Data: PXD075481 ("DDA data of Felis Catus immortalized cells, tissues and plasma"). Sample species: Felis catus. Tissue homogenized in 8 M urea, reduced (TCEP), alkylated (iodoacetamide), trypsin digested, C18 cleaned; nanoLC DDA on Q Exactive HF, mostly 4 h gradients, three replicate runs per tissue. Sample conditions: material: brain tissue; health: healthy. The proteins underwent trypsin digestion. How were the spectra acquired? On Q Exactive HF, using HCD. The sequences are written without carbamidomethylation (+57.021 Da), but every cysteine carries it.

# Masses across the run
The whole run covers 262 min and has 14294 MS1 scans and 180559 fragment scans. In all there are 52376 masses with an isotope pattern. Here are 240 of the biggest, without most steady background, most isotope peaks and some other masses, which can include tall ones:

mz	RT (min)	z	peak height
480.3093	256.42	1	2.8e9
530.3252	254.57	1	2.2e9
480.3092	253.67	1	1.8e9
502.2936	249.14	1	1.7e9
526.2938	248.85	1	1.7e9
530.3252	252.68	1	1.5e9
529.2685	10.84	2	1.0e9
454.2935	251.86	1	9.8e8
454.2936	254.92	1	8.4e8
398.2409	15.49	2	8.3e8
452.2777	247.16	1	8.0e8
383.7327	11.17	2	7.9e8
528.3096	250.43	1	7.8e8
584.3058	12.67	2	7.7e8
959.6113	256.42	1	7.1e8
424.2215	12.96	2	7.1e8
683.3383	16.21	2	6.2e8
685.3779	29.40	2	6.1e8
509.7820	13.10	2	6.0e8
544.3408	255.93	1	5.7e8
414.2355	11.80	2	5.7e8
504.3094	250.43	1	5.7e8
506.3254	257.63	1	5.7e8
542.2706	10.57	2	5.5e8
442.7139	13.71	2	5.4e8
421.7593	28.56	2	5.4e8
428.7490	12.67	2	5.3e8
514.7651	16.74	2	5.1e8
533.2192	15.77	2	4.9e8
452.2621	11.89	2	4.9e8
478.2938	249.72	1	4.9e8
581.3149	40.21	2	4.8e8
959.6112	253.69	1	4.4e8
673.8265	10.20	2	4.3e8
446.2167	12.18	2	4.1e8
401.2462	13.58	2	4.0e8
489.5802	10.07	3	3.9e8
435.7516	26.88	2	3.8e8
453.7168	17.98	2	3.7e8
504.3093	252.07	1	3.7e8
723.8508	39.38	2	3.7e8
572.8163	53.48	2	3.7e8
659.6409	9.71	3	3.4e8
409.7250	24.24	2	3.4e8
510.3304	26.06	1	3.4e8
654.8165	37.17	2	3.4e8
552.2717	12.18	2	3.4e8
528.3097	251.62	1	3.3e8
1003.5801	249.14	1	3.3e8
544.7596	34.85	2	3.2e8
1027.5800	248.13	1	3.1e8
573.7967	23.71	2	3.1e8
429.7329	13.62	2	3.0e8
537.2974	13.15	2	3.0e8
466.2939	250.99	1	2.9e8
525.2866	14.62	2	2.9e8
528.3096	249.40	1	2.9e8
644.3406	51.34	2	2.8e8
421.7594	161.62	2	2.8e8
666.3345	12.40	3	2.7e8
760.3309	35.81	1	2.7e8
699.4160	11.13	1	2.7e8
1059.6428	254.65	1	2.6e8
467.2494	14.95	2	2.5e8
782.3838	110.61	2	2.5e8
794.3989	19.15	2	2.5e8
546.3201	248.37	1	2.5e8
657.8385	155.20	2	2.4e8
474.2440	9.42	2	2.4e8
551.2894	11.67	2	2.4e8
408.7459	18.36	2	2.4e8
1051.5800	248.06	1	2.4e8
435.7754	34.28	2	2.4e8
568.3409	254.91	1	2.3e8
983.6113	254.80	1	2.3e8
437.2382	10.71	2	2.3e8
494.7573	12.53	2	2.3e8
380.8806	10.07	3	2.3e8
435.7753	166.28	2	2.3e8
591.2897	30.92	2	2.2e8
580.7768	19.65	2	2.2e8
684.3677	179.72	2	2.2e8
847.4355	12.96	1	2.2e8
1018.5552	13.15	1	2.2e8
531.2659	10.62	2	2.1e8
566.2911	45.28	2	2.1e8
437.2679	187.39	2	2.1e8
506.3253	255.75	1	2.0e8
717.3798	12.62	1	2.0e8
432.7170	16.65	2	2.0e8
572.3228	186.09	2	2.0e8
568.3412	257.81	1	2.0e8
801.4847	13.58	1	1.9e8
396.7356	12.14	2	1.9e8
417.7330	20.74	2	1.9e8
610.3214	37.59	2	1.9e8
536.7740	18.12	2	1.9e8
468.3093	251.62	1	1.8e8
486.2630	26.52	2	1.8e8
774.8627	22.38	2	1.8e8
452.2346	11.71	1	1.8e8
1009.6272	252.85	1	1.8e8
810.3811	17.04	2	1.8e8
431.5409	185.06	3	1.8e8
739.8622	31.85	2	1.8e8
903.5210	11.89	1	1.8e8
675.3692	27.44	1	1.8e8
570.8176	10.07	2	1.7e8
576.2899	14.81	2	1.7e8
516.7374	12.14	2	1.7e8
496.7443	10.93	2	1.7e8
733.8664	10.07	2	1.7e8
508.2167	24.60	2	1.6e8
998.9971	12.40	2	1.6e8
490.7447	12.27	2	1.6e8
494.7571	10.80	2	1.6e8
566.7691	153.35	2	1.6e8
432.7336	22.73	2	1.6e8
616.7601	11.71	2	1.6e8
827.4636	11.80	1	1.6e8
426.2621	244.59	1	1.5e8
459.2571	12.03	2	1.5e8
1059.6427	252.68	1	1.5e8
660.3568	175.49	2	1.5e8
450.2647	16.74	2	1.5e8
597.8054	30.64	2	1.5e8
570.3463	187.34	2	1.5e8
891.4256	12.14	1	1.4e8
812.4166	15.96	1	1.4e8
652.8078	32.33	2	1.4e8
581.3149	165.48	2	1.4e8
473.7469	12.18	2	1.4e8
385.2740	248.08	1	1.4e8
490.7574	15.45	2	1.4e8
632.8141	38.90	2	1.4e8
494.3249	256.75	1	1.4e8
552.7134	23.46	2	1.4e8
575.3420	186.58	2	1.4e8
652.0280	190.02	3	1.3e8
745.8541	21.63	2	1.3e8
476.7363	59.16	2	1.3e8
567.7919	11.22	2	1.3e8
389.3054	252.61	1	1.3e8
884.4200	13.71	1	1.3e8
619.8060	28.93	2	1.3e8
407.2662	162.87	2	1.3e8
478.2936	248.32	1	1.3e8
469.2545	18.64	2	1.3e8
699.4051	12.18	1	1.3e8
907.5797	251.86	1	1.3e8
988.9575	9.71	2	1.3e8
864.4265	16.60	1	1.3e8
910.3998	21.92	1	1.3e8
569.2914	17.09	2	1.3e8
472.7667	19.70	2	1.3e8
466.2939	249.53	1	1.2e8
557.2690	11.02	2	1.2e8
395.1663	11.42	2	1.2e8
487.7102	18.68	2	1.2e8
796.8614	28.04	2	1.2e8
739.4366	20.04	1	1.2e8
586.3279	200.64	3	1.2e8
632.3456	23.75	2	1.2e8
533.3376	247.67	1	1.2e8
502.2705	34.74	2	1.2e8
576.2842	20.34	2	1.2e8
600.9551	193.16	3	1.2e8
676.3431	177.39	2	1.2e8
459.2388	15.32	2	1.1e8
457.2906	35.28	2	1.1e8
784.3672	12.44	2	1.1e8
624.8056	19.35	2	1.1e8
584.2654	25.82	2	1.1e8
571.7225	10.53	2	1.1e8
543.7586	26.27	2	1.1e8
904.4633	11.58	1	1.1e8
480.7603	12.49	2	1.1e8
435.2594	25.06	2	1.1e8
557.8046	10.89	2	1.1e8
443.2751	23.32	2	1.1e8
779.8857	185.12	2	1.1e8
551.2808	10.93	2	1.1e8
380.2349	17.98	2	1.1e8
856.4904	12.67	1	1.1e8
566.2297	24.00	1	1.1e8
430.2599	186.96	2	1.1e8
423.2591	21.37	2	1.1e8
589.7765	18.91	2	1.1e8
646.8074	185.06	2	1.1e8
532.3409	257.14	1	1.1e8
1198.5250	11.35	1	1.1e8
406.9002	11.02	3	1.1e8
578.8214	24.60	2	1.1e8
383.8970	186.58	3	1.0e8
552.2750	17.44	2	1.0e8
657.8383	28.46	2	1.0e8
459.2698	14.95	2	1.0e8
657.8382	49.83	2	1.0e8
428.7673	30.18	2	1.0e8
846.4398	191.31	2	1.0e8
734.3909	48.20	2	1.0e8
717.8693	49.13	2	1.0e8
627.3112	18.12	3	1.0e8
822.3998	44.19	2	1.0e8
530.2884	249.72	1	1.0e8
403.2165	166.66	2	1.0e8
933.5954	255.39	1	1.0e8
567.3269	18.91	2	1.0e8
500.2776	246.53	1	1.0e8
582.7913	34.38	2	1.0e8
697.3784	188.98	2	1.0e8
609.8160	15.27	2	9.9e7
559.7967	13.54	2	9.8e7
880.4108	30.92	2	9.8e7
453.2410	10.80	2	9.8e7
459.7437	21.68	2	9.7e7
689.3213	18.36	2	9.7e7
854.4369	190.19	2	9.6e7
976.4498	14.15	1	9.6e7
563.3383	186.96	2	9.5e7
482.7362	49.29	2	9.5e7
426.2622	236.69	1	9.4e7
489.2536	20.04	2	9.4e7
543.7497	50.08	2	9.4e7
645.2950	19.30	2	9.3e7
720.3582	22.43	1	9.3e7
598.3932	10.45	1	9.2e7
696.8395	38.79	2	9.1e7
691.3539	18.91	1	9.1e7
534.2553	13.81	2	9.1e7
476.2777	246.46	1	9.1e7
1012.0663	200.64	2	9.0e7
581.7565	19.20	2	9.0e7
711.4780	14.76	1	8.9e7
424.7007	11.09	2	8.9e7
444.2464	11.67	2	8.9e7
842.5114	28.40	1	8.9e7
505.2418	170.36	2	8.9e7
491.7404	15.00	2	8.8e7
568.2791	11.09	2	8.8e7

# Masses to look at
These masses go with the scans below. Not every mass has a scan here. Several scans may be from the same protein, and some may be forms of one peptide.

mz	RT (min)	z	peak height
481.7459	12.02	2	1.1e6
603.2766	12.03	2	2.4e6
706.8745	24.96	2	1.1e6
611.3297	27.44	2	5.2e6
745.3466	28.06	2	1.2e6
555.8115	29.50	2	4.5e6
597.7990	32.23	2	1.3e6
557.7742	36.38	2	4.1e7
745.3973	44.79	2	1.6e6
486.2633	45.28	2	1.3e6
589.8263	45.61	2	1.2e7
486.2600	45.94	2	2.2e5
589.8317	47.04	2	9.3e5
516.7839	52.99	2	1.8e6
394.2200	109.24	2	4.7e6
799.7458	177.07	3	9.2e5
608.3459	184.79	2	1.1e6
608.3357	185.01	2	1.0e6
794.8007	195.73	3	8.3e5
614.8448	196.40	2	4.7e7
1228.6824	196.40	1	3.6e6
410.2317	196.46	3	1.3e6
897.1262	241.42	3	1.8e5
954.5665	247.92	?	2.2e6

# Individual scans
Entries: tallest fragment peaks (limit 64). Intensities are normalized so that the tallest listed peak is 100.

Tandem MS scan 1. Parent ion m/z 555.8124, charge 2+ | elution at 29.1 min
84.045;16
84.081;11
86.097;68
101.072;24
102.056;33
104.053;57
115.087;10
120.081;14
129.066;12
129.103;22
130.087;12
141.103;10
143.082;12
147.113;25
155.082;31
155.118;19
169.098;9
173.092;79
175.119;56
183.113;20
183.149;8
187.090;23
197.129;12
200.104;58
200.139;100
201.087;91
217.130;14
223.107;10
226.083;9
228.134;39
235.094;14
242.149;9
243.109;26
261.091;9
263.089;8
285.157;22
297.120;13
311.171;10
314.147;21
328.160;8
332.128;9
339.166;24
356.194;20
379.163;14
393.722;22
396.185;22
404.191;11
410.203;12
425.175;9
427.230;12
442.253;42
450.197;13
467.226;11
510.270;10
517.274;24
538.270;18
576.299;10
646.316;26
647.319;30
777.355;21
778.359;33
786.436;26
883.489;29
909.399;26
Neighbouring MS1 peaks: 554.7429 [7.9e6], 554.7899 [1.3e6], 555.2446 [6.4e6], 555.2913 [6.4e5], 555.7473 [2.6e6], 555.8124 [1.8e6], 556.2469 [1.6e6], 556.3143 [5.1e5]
Possible sequences:
1) NLPPLTEAQK (60%)
From: PCI domain-containing protein (COPS7A, A0ABI7YDA4), if the peptide is right
Annotation:
147.113	y1 +K
576.299	y5
786.436	y7 +PL
393.722	y7²⁺
883.489	y8 +P
442.253	y8²⁺
228.134	b2 +NL
129.103	y1-H2O
130.087	y1-NH3
200.139	a2
84.045	E-H2O immonium
84.081	K-NH3 immonium
86.097	L/I immonium
101.072	Q immonium
102.056	E immonium
Looks chimeric with: AEMMELNDR/2 at m/z 554.74, with y1 175.119, b2 201.087, b3 332.128, y3 404.191, y4 517.274, y5 646.316, y6 777.355

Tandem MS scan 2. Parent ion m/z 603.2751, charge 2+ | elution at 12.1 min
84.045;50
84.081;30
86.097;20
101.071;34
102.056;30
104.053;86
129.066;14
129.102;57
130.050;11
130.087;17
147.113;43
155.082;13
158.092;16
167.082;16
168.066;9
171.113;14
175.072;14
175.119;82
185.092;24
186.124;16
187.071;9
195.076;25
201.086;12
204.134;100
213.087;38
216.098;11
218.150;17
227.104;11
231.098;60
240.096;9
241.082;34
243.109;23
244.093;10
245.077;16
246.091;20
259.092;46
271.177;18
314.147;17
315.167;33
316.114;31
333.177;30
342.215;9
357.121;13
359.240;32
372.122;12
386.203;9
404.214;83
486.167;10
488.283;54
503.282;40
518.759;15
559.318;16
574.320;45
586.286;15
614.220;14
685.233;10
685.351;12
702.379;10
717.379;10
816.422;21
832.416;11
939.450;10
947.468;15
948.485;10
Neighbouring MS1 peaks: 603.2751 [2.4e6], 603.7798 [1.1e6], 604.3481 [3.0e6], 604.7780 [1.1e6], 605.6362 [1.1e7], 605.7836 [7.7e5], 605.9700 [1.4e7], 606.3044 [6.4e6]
Possible sequences:
1) EEMNQAVAEGK (99%)
From: BHLH domain-containing protein (COASY, A0ABI7X255)
Annotation:
147.113	y1 +K
204.134	y2 +G
333.177	y3 +E
404.214	y4 +A
503.282	y5 +V
574.320	y6 +A
702.379	y7 +Q
816.422	y8 +N
947.468	y9 +M
259.092	b2 +EE
129.102	y1-H2O
130.087	y1-NH3
186.124	y2-H2O
315.167	y3-H2O
386.203	y4-H2O
685.351	y7-NH3
241.082	b2-H2O
372.122	b3-H2O
486.167	b4-H2O
614.220	b5-H2O
102.056	a1
231.098	a2
171.113	internal AV
187.071	internal EG
201.086	internal AE
243.109	internal NQ
246.091	internal MN
314.147	internal NQA
84.045	E-H2O immonium
84.081	K-NH3 immonium
101.071	Q immonium
104.053	M immonium

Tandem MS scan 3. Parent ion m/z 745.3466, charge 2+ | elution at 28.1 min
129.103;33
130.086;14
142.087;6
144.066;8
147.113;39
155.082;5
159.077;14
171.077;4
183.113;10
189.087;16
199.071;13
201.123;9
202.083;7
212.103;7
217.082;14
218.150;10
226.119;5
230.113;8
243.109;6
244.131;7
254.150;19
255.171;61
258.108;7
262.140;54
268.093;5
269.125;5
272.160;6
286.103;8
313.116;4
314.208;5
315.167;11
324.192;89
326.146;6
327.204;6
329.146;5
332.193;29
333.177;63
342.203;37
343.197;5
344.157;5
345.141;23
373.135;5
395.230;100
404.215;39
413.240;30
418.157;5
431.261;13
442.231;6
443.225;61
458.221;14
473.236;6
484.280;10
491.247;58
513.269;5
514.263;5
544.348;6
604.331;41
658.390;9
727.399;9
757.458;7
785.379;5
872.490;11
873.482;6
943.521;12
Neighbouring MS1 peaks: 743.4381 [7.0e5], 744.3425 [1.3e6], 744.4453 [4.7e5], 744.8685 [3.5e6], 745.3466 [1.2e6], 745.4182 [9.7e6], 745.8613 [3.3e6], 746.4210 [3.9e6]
Possible sequences:
1) SCKSELPSSAPGGGGV (60%)
From: FXYD domain-containing ion transport regulator (SRARP, A0ABI7X6D4), if the peptide is right
Annotation:
443.225	y6
514.263	y7 +A
785.379	y10 +PSS
Looks chimeric with: DTSNQADVNLVNAK/2 at m/z 744.87, with y1 147.113, b2 217.082, y2 218.150, y3 332.193, b4 418.157, y4 431.261, y5 544.348, y6 658.390, y7 757.458, y8 872.490, y9 943.521

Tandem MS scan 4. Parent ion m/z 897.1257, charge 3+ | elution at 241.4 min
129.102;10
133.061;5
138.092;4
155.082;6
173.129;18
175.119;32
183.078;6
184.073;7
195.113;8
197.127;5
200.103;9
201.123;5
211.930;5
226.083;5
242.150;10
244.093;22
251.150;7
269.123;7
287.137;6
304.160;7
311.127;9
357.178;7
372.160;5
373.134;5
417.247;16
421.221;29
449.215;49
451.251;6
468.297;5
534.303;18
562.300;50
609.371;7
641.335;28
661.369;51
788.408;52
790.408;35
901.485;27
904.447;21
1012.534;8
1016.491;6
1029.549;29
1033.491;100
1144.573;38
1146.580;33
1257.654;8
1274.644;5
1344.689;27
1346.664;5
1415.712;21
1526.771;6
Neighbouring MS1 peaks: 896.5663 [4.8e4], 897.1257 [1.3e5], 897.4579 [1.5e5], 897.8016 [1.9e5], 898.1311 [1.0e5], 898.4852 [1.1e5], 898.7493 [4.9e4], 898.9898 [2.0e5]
Possible sequences:
1) [-17.0265]-QSLHLVENEIQASIDQIFSHLER (99%)
From: Golgi SNAP receptor complex member 2 (GOSR2, A0ABI7XWC0)
Annotation:
175.119	y1 +R
304.160	y2 +E
417.247	y3 +L
641.335	y5 +SH
788.408	y6 +F
901.485	y7 +I
451.251	y7²⁺
1029.549	y8 +Q
1144.573	y9 +D
1257.654	y10 +I
1344.689	y11 +S
1415.712	y12 +A
449.215	b4
562.300	b5 +L
661.369	b6 +V
790.408	b7 +E
904.447	b8 +N
1033.491	b9 +E
1146.580	b10 +I
1274.644	b11 +Q
287.137	y2-NH3
1012.534	y8-NH3
1526.771	y13-NH3
1016.491	b18-NH3²⁺
421.221	a4
534.303	a5
173.129	internal SL-CO
200.103	internal QA
201.123	internal SL
226.083	internal EN-H2O
242.150	internal IQ
244.093	internal EN
251.150	internal LH
357.178	internal NEI
373.134	internal ENE

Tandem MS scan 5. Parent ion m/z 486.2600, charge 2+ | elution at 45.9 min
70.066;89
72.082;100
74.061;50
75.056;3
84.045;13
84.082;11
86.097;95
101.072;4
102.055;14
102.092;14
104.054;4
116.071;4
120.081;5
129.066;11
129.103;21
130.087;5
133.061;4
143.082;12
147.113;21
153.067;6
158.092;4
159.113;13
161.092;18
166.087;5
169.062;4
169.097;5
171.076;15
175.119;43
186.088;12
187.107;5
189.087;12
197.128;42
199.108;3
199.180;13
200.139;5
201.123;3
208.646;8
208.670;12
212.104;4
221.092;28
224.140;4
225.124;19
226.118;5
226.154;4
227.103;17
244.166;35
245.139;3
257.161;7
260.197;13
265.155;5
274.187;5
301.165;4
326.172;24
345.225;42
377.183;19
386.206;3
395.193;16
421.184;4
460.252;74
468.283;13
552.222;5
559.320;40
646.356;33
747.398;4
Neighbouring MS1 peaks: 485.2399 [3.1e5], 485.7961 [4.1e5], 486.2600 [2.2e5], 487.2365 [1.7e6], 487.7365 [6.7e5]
Possible sequences:
1) [-17.0265]-QITSVDAVR (99%)
From: EMAP like 2 (EML2, A0ABI8AKQ9)
Annotation:
175.119	y1 +R
274.187	y2 +V
345.225	y3 +A
460.252	y4 +D
559.320	y5 +V
646.356	y6 +S
747.398	y7 +T
225.124	b2 +[-17.0265]-QI
326.172	b3 +T
158.092	y1-NH3
257.161	y2-NH3
395.193	b4-H2O
84.045	a1
197.128	a2
159.113	internal SV-CO
161.092	internal TS-CO
169.097	internal SV-H2O
171.076	internal TS-H2O
187.107	internal SV
189.087	internal TS
72.082	V immonium
74.061	T immonium
86.097	L/I immonium
101.072	Q immonium

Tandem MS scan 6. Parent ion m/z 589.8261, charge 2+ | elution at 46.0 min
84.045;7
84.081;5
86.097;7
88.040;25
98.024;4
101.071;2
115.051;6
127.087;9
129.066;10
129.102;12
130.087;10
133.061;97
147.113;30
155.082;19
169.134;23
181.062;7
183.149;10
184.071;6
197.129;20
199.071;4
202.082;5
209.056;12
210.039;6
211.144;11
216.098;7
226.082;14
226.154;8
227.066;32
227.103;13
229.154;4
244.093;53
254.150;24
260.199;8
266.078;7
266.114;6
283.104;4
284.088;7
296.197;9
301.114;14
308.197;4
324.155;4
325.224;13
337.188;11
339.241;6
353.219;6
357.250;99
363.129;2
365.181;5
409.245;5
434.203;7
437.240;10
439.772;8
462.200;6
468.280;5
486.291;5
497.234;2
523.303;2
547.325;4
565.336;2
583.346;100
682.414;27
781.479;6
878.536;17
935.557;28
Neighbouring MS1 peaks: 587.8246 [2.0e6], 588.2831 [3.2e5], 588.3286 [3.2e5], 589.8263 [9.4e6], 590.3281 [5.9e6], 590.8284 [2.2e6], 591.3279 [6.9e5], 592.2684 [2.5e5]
Possible sequences:
1) DQGPVVPEPLK (99%)
From: Microtubule associated protein 6 (MAP6, A0ABI7ZTN6)
Annotation:
147.113	y1 +K
260.199	y2 +L
357.250	y3 +P
486.291	y4 +E
583.346	y5 +P
682.414	y6 +V
781.479	y7 +V
878.536	y8 +P
439.772	y8²⁺
935.557	y9 +G
468.280	y9²⁺
244.093	b2 +DQ
301.114	b3 +G
497.234	b5 +PV
129.102	y1-H2O
130.087	y1-NH3
339.241	y3-H2O
565.336	y5-H2O
523.303	y10-H2O²⁺
226.082	b2-H2O
227.066	b2-NH3
283.104	b3-H2O
284.088	b3-NH3
88.040	a1
216.098	a2
127.087	internal GP-CO
155.082	internal GP
169.134	internal PV-CO
183.149	internal PL-CO
197.129	internal PV
211.144	internal PL
227.103	internal PE
254.150	internal GPV
296.197	internal PVV
324.155	internal PEP
353.219	internal GPVV
437.240	internal PEPL
84.045	E-H2O immonium
84.081	K-NH3 immonium
86.097	L/I immonium
101.071	Q immonium

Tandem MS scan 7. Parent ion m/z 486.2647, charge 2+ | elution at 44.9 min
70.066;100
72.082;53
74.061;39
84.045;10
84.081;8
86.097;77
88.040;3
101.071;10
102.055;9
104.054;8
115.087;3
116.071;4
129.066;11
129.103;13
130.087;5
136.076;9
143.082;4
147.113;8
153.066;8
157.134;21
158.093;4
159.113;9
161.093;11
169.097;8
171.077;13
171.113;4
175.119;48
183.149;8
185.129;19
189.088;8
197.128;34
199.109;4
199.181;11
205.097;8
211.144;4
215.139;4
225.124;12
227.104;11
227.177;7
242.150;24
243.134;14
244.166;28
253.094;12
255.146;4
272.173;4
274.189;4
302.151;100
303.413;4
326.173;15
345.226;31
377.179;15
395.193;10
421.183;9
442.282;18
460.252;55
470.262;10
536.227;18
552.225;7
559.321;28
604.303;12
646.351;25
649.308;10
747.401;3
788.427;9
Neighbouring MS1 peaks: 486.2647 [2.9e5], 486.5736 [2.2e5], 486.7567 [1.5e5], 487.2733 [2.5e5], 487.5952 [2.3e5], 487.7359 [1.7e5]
Same precursor as scan 5. The peaks in common include scan 5's b3, y1, y2, y3, y4, y5, y6 and y7.
Possible sequences:
1) [-17.0265]-QITSVDAVR (99%)
From: EMAP like 2 (EML2, A0ABI8AKQ9)
Annotation:
175.119	y1 +R
274.189	y2 +V
345.226	y3 +A
460.252	y4 +D
559.321	y5 +V
646.351	y6 +S
747.401	y7 +T
225.124	b2 +[-17.0265]-QI
326.173	b3 +T
158.093	y1-NH3
395.193	b4-H2O
84.045	a1
197.128	a2
72.082	V immonium
74.061	T immonium
86.097	L/I immonium
88.040	D immonium
101.071	Q immonium

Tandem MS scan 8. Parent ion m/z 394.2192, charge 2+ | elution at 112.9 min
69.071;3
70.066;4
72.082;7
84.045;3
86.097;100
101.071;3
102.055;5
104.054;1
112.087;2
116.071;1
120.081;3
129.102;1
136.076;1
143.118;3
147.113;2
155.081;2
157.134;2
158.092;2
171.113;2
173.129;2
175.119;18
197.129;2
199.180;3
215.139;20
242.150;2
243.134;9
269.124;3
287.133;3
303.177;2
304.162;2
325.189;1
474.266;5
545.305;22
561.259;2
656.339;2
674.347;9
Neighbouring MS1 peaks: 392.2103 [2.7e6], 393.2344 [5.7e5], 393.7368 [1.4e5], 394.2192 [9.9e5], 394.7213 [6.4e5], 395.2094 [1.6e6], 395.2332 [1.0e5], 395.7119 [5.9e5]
Possible sequences:
1) LEAEGLR (95%)
From: C3H1-type domain-containing protein (LENG9, A0ABI8AMH5)
Annotation:
175.119	y1 +R
474.266	y4 +EGL
545.305	y5 +A
674.347	y6 +E
243.134	b2 +LE
158.092	y1-NH3
656.339	y6-H2O
215.139	a2
143.118	internal GL-CO
171.113	internal GL
84.045	E-H2O immonium
86.097	L/I immonium
102.055	E immonium
112.087	R-NH3 immonium

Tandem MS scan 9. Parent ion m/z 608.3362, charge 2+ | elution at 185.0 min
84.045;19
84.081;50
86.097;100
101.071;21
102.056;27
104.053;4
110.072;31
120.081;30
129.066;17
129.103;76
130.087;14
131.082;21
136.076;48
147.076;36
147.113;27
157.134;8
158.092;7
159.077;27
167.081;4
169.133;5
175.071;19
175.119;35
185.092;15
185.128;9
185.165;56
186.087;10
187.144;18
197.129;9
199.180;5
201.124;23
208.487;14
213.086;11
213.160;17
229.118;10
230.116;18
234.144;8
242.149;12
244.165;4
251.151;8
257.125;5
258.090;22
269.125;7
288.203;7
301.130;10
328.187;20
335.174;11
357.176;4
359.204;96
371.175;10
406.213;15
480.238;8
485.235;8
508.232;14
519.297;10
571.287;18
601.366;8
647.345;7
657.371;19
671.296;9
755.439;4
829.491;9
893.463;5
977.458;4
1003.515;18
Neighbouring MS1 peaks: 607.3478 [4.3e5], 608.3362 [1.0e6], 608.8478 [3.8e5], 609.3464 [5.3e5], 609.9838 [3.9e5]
Possible sequences:
1) VLDLQQIAGMK (99%)
From: 26S proteasome non-ATPase regulatory subunit 13 (PSMD13, A0ABI7W4U7)
Annotation:
147.113	y1 +K
335.174	y3 +GM
406.213	y4 +A
519.297	y5 +I
647.345	y6 +Q
1003.515	y9 +DLQ
213.160	b2 +VL
328.187	b3 +D
129.103	y1-H2O
130.087	y1-NH3
185.165	a2
242.149	internal IAG
357.176	internal DLQ
485.235	internal DLQQ
84.045	Q-NH3 immonium
84.081	K-NH3 immonium
86.097	L/I immonium
101.071	Q immonium
104.053	M immonium

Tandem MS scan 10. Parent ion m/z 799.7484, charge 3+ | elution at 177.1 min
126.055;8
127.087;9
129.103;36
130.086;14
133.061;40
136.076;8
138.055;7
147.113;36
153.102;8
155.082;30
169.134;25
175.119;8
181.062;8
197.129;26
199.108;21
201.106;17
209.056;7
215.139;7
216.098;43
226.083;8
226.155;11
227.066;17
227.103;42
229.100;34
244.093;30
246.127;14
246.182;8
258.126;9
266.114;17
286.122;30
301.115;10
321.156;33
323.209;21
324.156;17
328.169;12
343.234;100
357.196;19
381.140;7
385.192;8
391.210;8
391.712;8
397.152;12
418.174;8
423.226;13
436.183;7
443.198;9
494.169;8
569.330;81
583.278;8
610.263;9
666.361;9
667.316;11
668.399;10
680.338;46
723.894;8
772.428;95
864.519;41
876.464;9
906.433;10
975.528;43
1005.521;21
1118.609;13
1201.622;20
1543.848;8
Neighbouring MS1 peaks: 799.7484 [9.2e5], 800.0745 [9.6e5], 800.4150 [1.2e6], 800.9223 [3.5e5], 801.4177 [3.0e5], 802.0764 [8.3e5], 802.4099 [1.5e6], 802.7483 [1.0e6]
Possible sequences:
1) DQGPMVPEPPKNQDPVVPEPVK (90%)
From: Microtubule associated protein 6 (MAP6, A0ABI7ZTN6)
Annotation:
147.113	y1 +K
246.182	y2 +V
343.234	y3 +P
569.330	y5 +PE
668.399	y6 +V
864.519	y8 +PV
1543.848	y14
772.428	y14²⁺
244.093	b2 +DQ
301.115	b3 +G
129.103	y1-H2O
130.086	y1-NH3
876.464	y16-H2O²⁺
226.083	b2-H2O
227.066	b2-NH3
381.140	b4-NH3
610.263	b6-H2O
906.433	b17-NH3²⁺
216.098	a2
127.087	internal GP-CO
155.082	internal GP
169.134	internal VP-CO
197.129	internal VP
199.108	internal PE-CO
201.106	internal PM-CO
226.155	internal PK
227.103	internal PE
229.100	internal PM
286.122	internal GPM
323.209	internal PPK
324.156	internal PEP
328.169	internal PMV
385.192	internal GPMV
423.226	internal VPEP
680.338	internal PPKNQD

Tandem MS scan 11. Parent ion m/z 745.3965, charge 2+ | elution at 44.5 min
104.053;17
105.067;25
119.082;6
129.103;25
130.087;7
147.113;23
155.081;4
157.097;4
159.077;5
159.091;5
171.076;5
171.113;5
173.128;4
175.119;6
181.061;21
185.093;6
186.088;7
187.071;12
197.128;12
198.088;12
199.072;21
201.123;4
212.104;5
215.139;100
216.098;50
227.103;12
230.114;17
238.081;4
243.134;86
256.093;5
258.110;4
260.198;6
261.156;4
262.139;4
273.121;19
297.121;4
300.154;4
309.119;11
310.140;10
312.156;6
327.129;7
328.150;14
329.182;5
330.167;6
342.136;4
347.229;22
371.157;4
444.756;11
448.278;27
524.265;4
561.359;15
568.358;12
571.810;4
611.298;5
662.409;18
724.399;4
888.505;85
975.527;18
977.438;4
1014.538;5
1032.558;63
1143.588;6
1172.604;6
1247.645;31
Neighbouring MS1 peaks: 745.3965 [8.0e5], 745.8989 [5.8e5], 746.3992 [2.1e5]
Possible sequences:
1) IESQGSPETLTSLK (99%)
From: Very-long-chain (3R)-3-hydroxyacyl-CoA dehydratase (HACD3, A0ABI7Y8X5)
Annotation:
147.113	y1 +K
260.198	y2 +L
347.229	y3 +S
448.278	y4 +T
561.359	y5 +L
662.409	y6 +T
888.505	y8 +PE
444.756	y8²⁺
1032.558	y10 +GS
1247.645	y12 +SQ
243.134	b2 +IE
330.167	b3 +S
129.103	y1-H2O
130.087	y1-NH3
1014.538	y10-H2O
1143.588	y11-NH3
571.810	y11-H2O²⁺
312.156	b3-H2O
215.139	a2
157.097	internal SP-CO
173.128	internal SL-CO
185.093	internal SP
186.088	internal QG
198.088	internal SQ-H2O
201.123	internal SL
216.098	internal SQ
227.103	internal PE
273.121	internal SQG
310.140	internal PET-H2O
328.150	internal PET
371.157	internal GSPE

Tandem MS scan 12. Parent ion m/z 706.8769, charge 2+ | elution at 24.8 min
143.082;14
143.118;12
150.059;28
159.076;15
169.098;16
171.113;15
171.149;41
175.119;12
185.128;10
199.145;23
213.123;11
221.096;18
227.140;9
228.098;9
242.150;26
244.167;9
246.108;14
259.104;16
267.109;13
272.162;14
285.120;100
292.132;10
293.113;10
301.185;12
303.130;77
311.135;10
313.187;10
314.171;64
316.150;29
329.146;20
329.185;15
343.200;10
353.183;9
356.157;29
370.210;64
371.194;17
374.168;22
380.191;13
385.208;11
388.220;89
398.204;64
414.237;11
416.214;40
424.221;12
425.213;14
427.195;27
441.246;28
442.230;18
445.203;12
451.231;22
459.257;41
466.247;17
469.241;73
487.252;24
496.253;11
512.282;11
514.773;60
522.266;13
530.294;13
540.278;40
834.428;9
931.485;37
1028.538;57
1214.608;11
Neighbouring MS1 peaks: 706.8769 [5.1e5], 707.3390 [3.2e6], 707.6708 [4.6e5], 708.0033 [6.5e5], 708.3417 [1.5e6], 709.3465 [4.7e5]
Possible sequences:
1) VVDAPPSSVTSTPR (90%)
From: CAP-Gly domain-containing protein (CLIP3, A0ABI7ZYG7)
Annotation:
175.119	y1 +R
834.428	y8
931.485	y9 +P
466.247	y9²⁺
1028.538	y10 +P
514.773	y10²⁺
1214.608	y12 +DA
199.145	b2 +VV
314.171	b3 +D
385.208	b4 +A
171.149	a2
353.183	internal APPS
371.194	internal PSSV

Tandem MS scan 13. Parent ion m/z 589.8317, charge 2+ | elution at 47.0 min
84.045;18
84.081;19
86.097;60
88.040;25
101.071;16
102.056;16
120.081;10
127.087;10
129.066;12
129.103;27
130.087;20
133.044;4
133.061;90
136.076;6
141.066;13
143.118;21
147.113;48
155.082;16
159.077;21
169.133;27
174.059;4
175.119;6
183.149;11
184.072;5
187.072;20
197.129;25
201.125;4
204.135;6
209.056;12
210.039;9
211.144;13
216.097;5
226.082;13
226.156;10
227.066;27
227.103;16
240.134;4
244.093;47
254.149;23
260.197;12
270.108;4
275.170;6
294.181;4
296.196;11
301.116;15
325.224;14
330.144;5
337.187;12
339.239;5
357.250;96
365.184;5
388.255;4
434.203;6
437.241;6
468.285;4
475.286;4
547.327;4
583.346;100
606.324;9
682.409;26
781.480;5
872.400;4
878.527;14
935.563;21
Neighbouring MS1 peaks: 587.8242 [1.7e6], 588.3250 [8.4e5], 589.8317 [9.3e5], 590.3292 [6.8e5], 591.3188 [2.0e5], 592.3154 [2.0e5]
The same precursor as scan 6. The peaks in common include that scan's y2, y3, y5, y6, y7, y8, y9 and y9²⁺.
Possible sequences:
1) DQGPVVPEPLK (99%)
From: Microtubule associated protein 6 (MAP6, A0ABI7ZTN6)
Annotation:
147.113	y1 +K
260.197	y2 +L
357.250	y3 +P
583.346	y5 +PE
682.409	y6 +V
781.480	y7 +V
878.527	y8 +P
935.563	y9 +G
468.285	y9²⁺
244.093	b2 +DQ
301.116	b3 +G
129.103	y1-H2O
130.087	y1-NH3
339.239	y3-H2O
226.082	b2-H2O
227.066	b2-NH3
88.040	a1
216.097	a2
127.087	internal GP-CO
155.082	internal GP
169.133	internal PV-CO
183.149	internal PL-CO
197.129	internal PV
211.144	internal PL
227.103	internal PE
254.149	internal GPV
296.196	internal PVV
437.241	internal PEPL
84.045	E-H2O immonium
84.081	K-NH3 immonium
86.097	L/I immonium
101.071	Q immonium
102.056	E immonium

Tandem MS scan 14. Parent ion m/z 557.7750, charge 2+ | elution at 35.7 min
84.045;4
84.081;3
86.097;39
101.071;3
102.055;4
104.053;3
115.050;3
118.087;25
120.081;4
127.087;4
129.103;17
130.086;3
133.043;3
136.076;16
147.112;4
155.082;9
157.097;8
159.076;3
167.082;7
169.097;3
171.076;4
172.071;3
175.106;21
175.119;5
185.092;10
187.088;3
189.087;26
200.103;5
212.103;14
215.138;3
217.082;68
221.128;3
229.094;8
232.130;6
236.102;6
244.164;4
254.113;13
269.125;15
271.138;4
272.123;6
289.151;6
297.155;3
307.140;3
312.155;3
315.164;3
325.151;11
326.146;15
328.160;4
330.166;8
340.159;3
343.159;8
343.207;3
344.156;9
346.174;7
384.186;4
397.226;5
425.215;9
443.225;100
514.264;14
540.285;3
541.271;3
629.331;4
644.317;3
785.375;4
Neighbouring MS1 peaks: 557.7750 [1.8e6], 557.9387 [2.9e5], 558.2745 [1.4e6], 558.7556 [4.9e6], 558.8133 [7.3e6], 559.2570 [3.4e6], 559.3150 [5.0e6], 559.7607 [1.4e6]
Possible sequences:
1) SELPSSAPGGGGV (99%)
From: FXYD domain-containing ion transport regulator (SRARP, A0ABI7X6D4)
Annotation:
118.087	y1 +V
175.106	y2 +G
232.130	y3 +G
289.151	y4 +G
346.174	y5 +G
443.225	y6 +P
514.264	y7 +A
785.375	y10 +PSS
217.082	b2 +SE
330.166	b3 +L
157.097	y2-H2O
271.138	y4-H2O
312.155	b3-H2O
189.087	a2
115.050	internal GG
127.087	internal PG-CO
155.082	internal PG
159.076	internal SA
167.082	internal PS-H2O
169.097	internal AP
172.071	internal GGG
185.092	internal PS
212.103	internal PGG
229.094	internal GGGG
254.113	internal PSS-H2O
269.125	internal PGGG
272.123	internal PSS
326.146	internal PGGGG
343.159	internal PSSA
84.045	E-H2O immonium
86.097	L/I immonium
102.055	E immonium

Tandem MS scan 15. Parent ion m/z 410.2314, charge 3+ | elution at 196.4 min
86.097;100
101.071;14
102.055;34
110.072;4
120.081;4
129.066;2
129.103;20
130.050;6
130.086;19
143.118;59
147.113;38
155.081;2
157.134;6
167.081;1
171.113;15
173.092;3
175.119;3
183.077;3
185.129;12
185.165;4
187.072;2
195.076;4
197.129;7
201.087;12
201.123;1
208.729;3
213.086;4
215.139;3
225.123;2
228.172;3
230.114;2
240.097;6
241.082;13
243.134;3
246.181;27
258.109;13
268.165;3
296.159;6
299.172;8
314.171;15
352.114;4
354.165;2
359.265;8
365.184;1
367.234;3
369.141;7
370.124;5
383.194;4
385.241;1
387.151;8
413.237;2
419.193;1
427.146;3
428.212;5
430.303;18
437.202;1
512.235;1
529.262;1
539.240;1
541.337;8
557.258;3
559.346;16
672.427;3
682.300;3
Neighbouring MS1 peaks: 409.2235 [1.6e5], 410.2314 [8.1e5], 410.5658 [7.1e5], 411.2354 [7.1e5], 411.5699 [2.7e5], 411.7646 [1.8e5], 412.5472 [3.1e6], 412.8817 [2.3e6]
Possible sequences:
1) GIQEEIEALVK (99%)
From: Dihydropyrimidinase-related protein 2 (DPYSL2, A0ABI7XY36)
Annotation:
147.113	y1 +K
246.181	y2 +V
359.265	y3 +L
430.303	y4 +A
559.346	y5 +E
672.427	y6 +I
171.113	b2 +GI
299.172	b3 +Q
428.212	b4 +E
557.258	b5 +E
129.103	y1-H2O
130.086	y1-NH3
228.172	y2-H2O
541.337	y5-H2O
143.118	a2
529.262	a5
157.134	internal AL-CO
173.092	internal EA-CO
183.077	internal EA-H2O
185.129	internal AL
201.087	internal EA
215.139	internal EI-CO
225.123	internal EI-H2O
230.114	internal QE-CO
240.097	internal QE-H2O
243.134	internal EI
258.109	internal QE
296.159	internal IEA-H2O
314.171	internal IEA
369.141	internal QEE-H2O
387.151	internal QEE
413.237	internal EALV
86.097	L/I immonium
101.071	Q immonium
102.055	E immonium

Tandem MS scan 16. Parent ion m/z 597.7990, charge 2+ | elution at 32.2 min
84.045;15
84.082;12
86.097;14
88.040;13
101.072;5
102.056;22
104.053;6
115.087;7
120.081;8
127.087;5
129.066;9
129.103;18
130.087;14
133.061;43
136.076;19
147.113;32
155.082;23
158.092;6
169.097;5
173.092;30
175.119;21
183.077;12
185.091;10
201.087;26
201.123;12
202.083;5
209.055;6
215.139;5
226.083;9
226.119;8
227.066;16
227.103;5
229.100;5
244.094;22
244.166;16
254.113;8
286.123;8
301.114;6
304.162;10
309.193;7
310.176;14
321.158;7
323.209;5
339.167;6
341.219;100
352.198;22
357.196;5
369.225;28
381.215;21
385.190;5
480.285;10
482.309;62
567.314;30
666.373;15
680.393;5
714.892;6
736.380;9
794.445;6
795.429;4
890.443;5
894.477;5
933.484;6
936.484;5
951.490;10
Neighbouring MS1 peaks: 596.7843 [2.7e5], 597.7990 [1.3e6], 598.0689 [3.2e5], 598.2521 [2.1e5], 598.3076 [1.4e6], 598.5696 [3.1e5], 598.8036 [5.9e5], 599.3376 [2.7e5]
Relative to scan 10, the neutral mass is about 1202.64 Da lighter. The peaks in common include that scan's b2, b3 and y1.
Possible sequences:
1) DQGPMVPEPPK (99%)
From: Microtubule associated protein 6 (MAP6, A0ABI7ZTN6)
Annotation:
147.113	y1 +K
244.166	y2 +P
341.219	y3 +P
567.314	y5 +PE
894.477	y8 +PMV
951.490	y9 +G
244.094	b2 +DQ
301.114	b3 +G
129.103	y1-H2O
130.087	y1-NH3
323.209	y3-H2O
933.484	y9-H2O
226.083	b2-H2O
227.066	b2-NH3
88.040	a1
286.123	internal GPM
385.190	internal GPMV
84.045	E-H2O immonium
84.082	K-NH3 immonium
101.072	Q immonium
102.056	E immonium
104.053	M immonium

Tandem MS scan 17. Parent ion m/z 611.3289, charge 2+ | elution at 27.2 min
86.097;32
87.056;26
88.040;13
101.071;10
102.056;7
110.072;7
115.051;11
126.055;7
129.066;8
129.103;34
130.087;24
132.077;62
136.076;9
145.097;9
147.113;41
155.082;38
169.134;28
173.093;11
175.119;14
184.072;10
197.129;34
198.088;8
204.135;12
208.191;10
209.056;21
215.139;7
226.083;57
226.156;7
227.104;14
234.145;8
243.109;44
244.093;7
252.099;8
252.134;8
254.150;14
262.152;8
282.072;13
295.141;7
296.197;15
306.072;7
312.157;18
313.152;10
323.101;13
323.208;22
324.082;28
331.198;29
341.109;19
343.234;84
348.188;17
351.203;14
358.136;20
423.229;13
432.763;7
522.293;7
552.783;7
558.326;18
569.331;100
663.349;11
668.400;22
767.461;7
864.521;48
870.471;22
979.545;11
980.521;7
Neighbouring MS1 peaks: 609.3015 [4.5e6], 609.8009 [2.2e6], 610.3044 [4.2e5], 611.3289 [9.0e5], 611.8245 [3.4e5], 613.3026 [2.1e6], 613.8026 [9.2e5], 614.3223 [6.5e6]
Compared with scan 10, this peptide measures about 1175.58 Da lighter. Recurring here: that scan's y1, y3, y5, y6 and y8.
Possible sequences:
1) NQDPVVPEPVK (99%)
From: Microtubule associated protein 6 (MAP6, A0ABI7ZTN6)
Annotation:
147.113	y1 +K
343.234	y3 +PV
569.331	y5 +PE
668.400	y6 +V
767.461	y7 +V
864.521	y8 +P
432.763	y8²⁺
979.545	y9 +D
243.109	b2 +NQ
358.136	b3 +D
129.103	y1-H2O
130.087	y1-NH3
226.083	b2-NH3
341.109	b3-NH3
87.056	a1
169.134	internal PV-CO
197.129	internal PV
227.104	internal PE
244.093	internal QD
296.197	internal PVV
312.157	internal DPV
522.293	internal PVVPE
88.040	D immonium
101.071	Q immonium
102.056	E immonium

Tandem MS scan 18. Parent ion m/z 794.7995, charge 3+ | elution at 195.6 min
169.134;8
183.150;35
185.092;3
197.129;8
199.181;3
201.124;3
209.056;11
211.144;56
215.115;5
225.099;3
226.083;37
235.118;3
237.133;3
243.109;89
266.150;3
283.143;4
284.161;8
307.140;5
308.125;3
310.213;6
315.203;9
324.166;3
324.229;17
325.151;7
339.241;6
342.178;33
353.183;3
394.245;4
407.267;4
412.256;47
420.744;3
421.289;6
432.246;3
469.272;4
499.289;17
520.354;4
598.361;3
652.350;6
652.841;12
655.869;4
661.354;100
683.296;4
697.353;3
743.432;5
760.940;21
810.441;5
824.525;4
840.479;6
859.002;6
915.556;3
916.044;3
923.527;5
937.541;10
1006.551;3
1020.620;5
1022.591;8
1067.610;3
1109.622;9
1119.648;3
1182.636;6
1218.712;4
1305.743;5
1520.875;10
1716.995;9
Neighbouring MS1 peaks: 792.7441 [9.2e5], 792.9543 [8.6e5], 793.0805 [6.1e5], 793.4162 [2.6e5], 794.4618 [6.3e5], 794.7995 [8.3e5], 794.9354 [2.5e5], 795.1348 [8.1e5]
Possible sequences:
1) NQVPIIPVPLKDQDLLVSPPAK at M+1 (99%)
From: Microtubule associated protein 6 (MAP6, A0ABI7ZTN6)
Annotation:
315.203	y3 +PAK
412.256	y4 +P
499.289	y5 +S
598.361	y6 +V
824.525	y8 +LL
1067.610	y10 +QD
1182.636	y11 +D
655.869	y12²⁺ +K
1520.875	y14 +PL
760.940	y14²⁺
1716.995	y16 +PV
859.002	y16²⁺
1020.620	y19²⁺ +PII
243.109	b2 +NQ
342.178	b3 +V
201.124	y2-NH3
394.245	y4-H2O
225.099	b2-H2O
226.083	b2-NH3
324.166	b3-H2O
325.151	b3-NH3
1109.622	b21-NH3²⁺
215.115	a2
169.134	internal VP-CO
183.150	internal PI-CO
185.092	internal SP
197.129	internal VP
211.144	internal PI
266.150	internal PPA
284.161	internal VSP
310.213	internal VPI
324.229	internal PII
339.241	internal PLK
353.183	internal SPPA
407.267	internal IPVP
520.354	internal PIIPV
697.353	internal PLKDQD

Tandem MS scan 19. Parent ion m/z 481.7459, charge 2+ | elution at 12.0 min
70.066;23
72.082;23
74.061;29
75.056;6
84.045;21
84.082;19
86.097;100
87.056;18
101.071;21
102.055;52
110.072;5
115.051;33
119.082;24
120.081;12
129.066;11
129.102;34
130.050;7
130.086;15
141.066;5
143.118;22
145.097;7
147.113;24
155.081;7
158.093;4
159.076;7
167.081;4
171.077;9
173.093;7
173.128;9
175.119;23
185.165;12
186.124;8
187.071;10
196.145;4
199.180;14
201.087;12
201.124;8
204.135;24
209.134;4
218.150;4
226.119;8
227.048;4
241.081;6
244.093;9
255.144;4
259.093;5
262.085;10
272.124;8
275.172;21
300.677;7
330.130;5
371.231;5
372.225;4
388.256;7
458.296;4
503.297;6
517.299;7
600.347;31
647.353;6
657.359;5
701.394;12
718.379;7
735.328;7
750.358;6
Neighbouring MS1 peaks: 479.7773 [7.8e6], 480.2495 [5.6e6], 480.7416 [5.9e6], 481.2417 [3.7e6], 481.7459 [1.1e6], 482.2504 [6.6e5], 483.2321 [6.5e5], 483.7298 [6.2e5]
Possible sequences:
1) TCTPGASLR (98%)
From: Neurofibromin 1 (NF1, A0ABI7YV34)
Annotation:
175.119	y1 +R
503.297	y5
600.347	y6 +P
300.677	y6²⁺
701.394	y7 +T
262.085	b2 +TC
158.093	y1-NH3
74.061	a1
226.119	internal PGA
70.066	P immonium
86.097	L/I immonium

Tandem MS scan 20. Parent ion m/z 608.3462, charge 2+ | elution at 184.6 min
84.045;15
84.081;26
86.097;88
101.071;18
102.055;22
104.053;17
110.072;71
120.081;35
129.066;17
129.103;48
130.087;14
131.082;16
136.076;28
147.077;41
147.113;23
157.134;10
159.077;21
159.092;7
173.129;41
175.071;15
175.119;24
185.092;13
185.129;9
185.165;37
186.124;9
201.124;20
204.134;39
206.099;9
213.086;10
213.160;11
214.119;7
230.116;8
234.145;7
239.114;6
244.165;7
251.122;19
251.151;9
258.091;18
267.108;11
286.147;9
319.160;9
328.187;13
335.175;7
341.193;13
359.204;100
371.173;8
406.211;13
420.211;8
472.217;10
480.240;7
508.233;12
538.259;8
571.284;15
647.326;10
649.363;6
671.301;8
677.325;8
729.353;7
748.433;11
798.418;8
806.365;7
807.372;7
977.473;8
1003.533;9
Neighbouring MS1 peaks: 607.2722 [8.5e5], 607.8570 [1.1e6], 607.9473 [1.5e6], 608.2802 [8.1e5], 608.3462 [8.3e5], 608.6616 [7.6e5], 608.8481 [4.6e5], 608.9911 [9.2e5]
Same precursor as scan 9 and at about the same time. Recurring here: that scan's b2, b3, y1, y3, y4 and y9.
Possible sequences:
1) VLDLQQIAGMK (95%)
From: 26S proteasome non-ATPase regulatory subunit 13 (PSMD13, A0ABI7W4U7)
Annotation:
147.113	y1 +K
335.175	y3 +GM
406.211	y4 +A
1003.533	y9
213.160	b2 +VL
328.187	b3 +D
129.103	y1-H2O
130.087	y1-NH3
185.165	a2
84.045	Q-NH3 immonium
84.081	K-NH3 immonium
86.097	L/I immonium
101.071	Q immonium
104.053	M immonium

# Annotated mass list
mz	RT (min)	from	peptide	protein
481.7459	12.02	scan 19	TCTPGASLR	NF1
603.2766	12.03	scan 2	EEMNQAVAEGK	COASY
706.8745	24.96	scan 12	VVDAPPSSVTSTPR	CLIP3
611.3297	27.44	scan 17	NQDPVVPEPVK	MAP6
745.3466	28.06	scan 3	SCKSELPSSAPGGGGV (uncertain)	SRARP, if the peptide is right
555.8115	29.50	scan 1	NLPPLTEAQK (uncertain)	COPS7A, if the peptide is right
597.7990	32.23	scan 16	DQGPMVPEPPK	MAP6
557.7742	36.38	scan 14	SELPSSAPGGGGV	SRARP
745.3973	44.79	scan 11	IESQGSPETLTSLK	HACD3
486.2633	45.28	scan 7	[-17.0265]-QITSVDAVR	EML2
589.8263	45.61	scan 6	DQGPVVPEPLK	MAP6
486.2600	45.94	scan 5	[-17.0265]-QITSVDAVR	EML2
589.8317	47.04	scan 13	DQGPVVPEPLK	MAP6
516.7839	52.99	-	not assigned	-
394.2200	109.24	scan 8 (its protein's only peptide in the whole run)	LEAEGLR	LENG9 (rests on one peptide)
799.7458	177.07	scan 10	DQGPMVPEPPKNQDPVVPEPVK	MAP6
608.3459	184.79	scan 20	VLDLQQIAGMK	PSMD13
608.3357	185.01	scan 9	VLDLQQIAGMK	PSMD13
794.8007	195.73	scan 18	NQVPIIPVPLKDQDLLVSPPAK at M+1	MAP6
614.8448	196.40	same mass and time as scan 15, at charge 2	GIQEEIEALVK	DPYSL2
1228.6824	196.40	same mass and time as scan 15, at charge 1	GIQEEIEALVK	DPYSL2
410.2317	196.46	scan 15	GIQEEIEALVK	DPYSL2
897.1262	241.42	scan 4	[-17.0265]-QSLHLVENEIQASIDQIFSHLER	GOSR2
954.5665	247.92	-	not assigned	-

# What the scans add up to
- Scans 6, 10, 13, 16, 17 and 18: 5 peptides of Microtubule associated protein 6 (MAP6, A0ABI7ZTN6). These scans cover residues 683-737 of its 770 residues.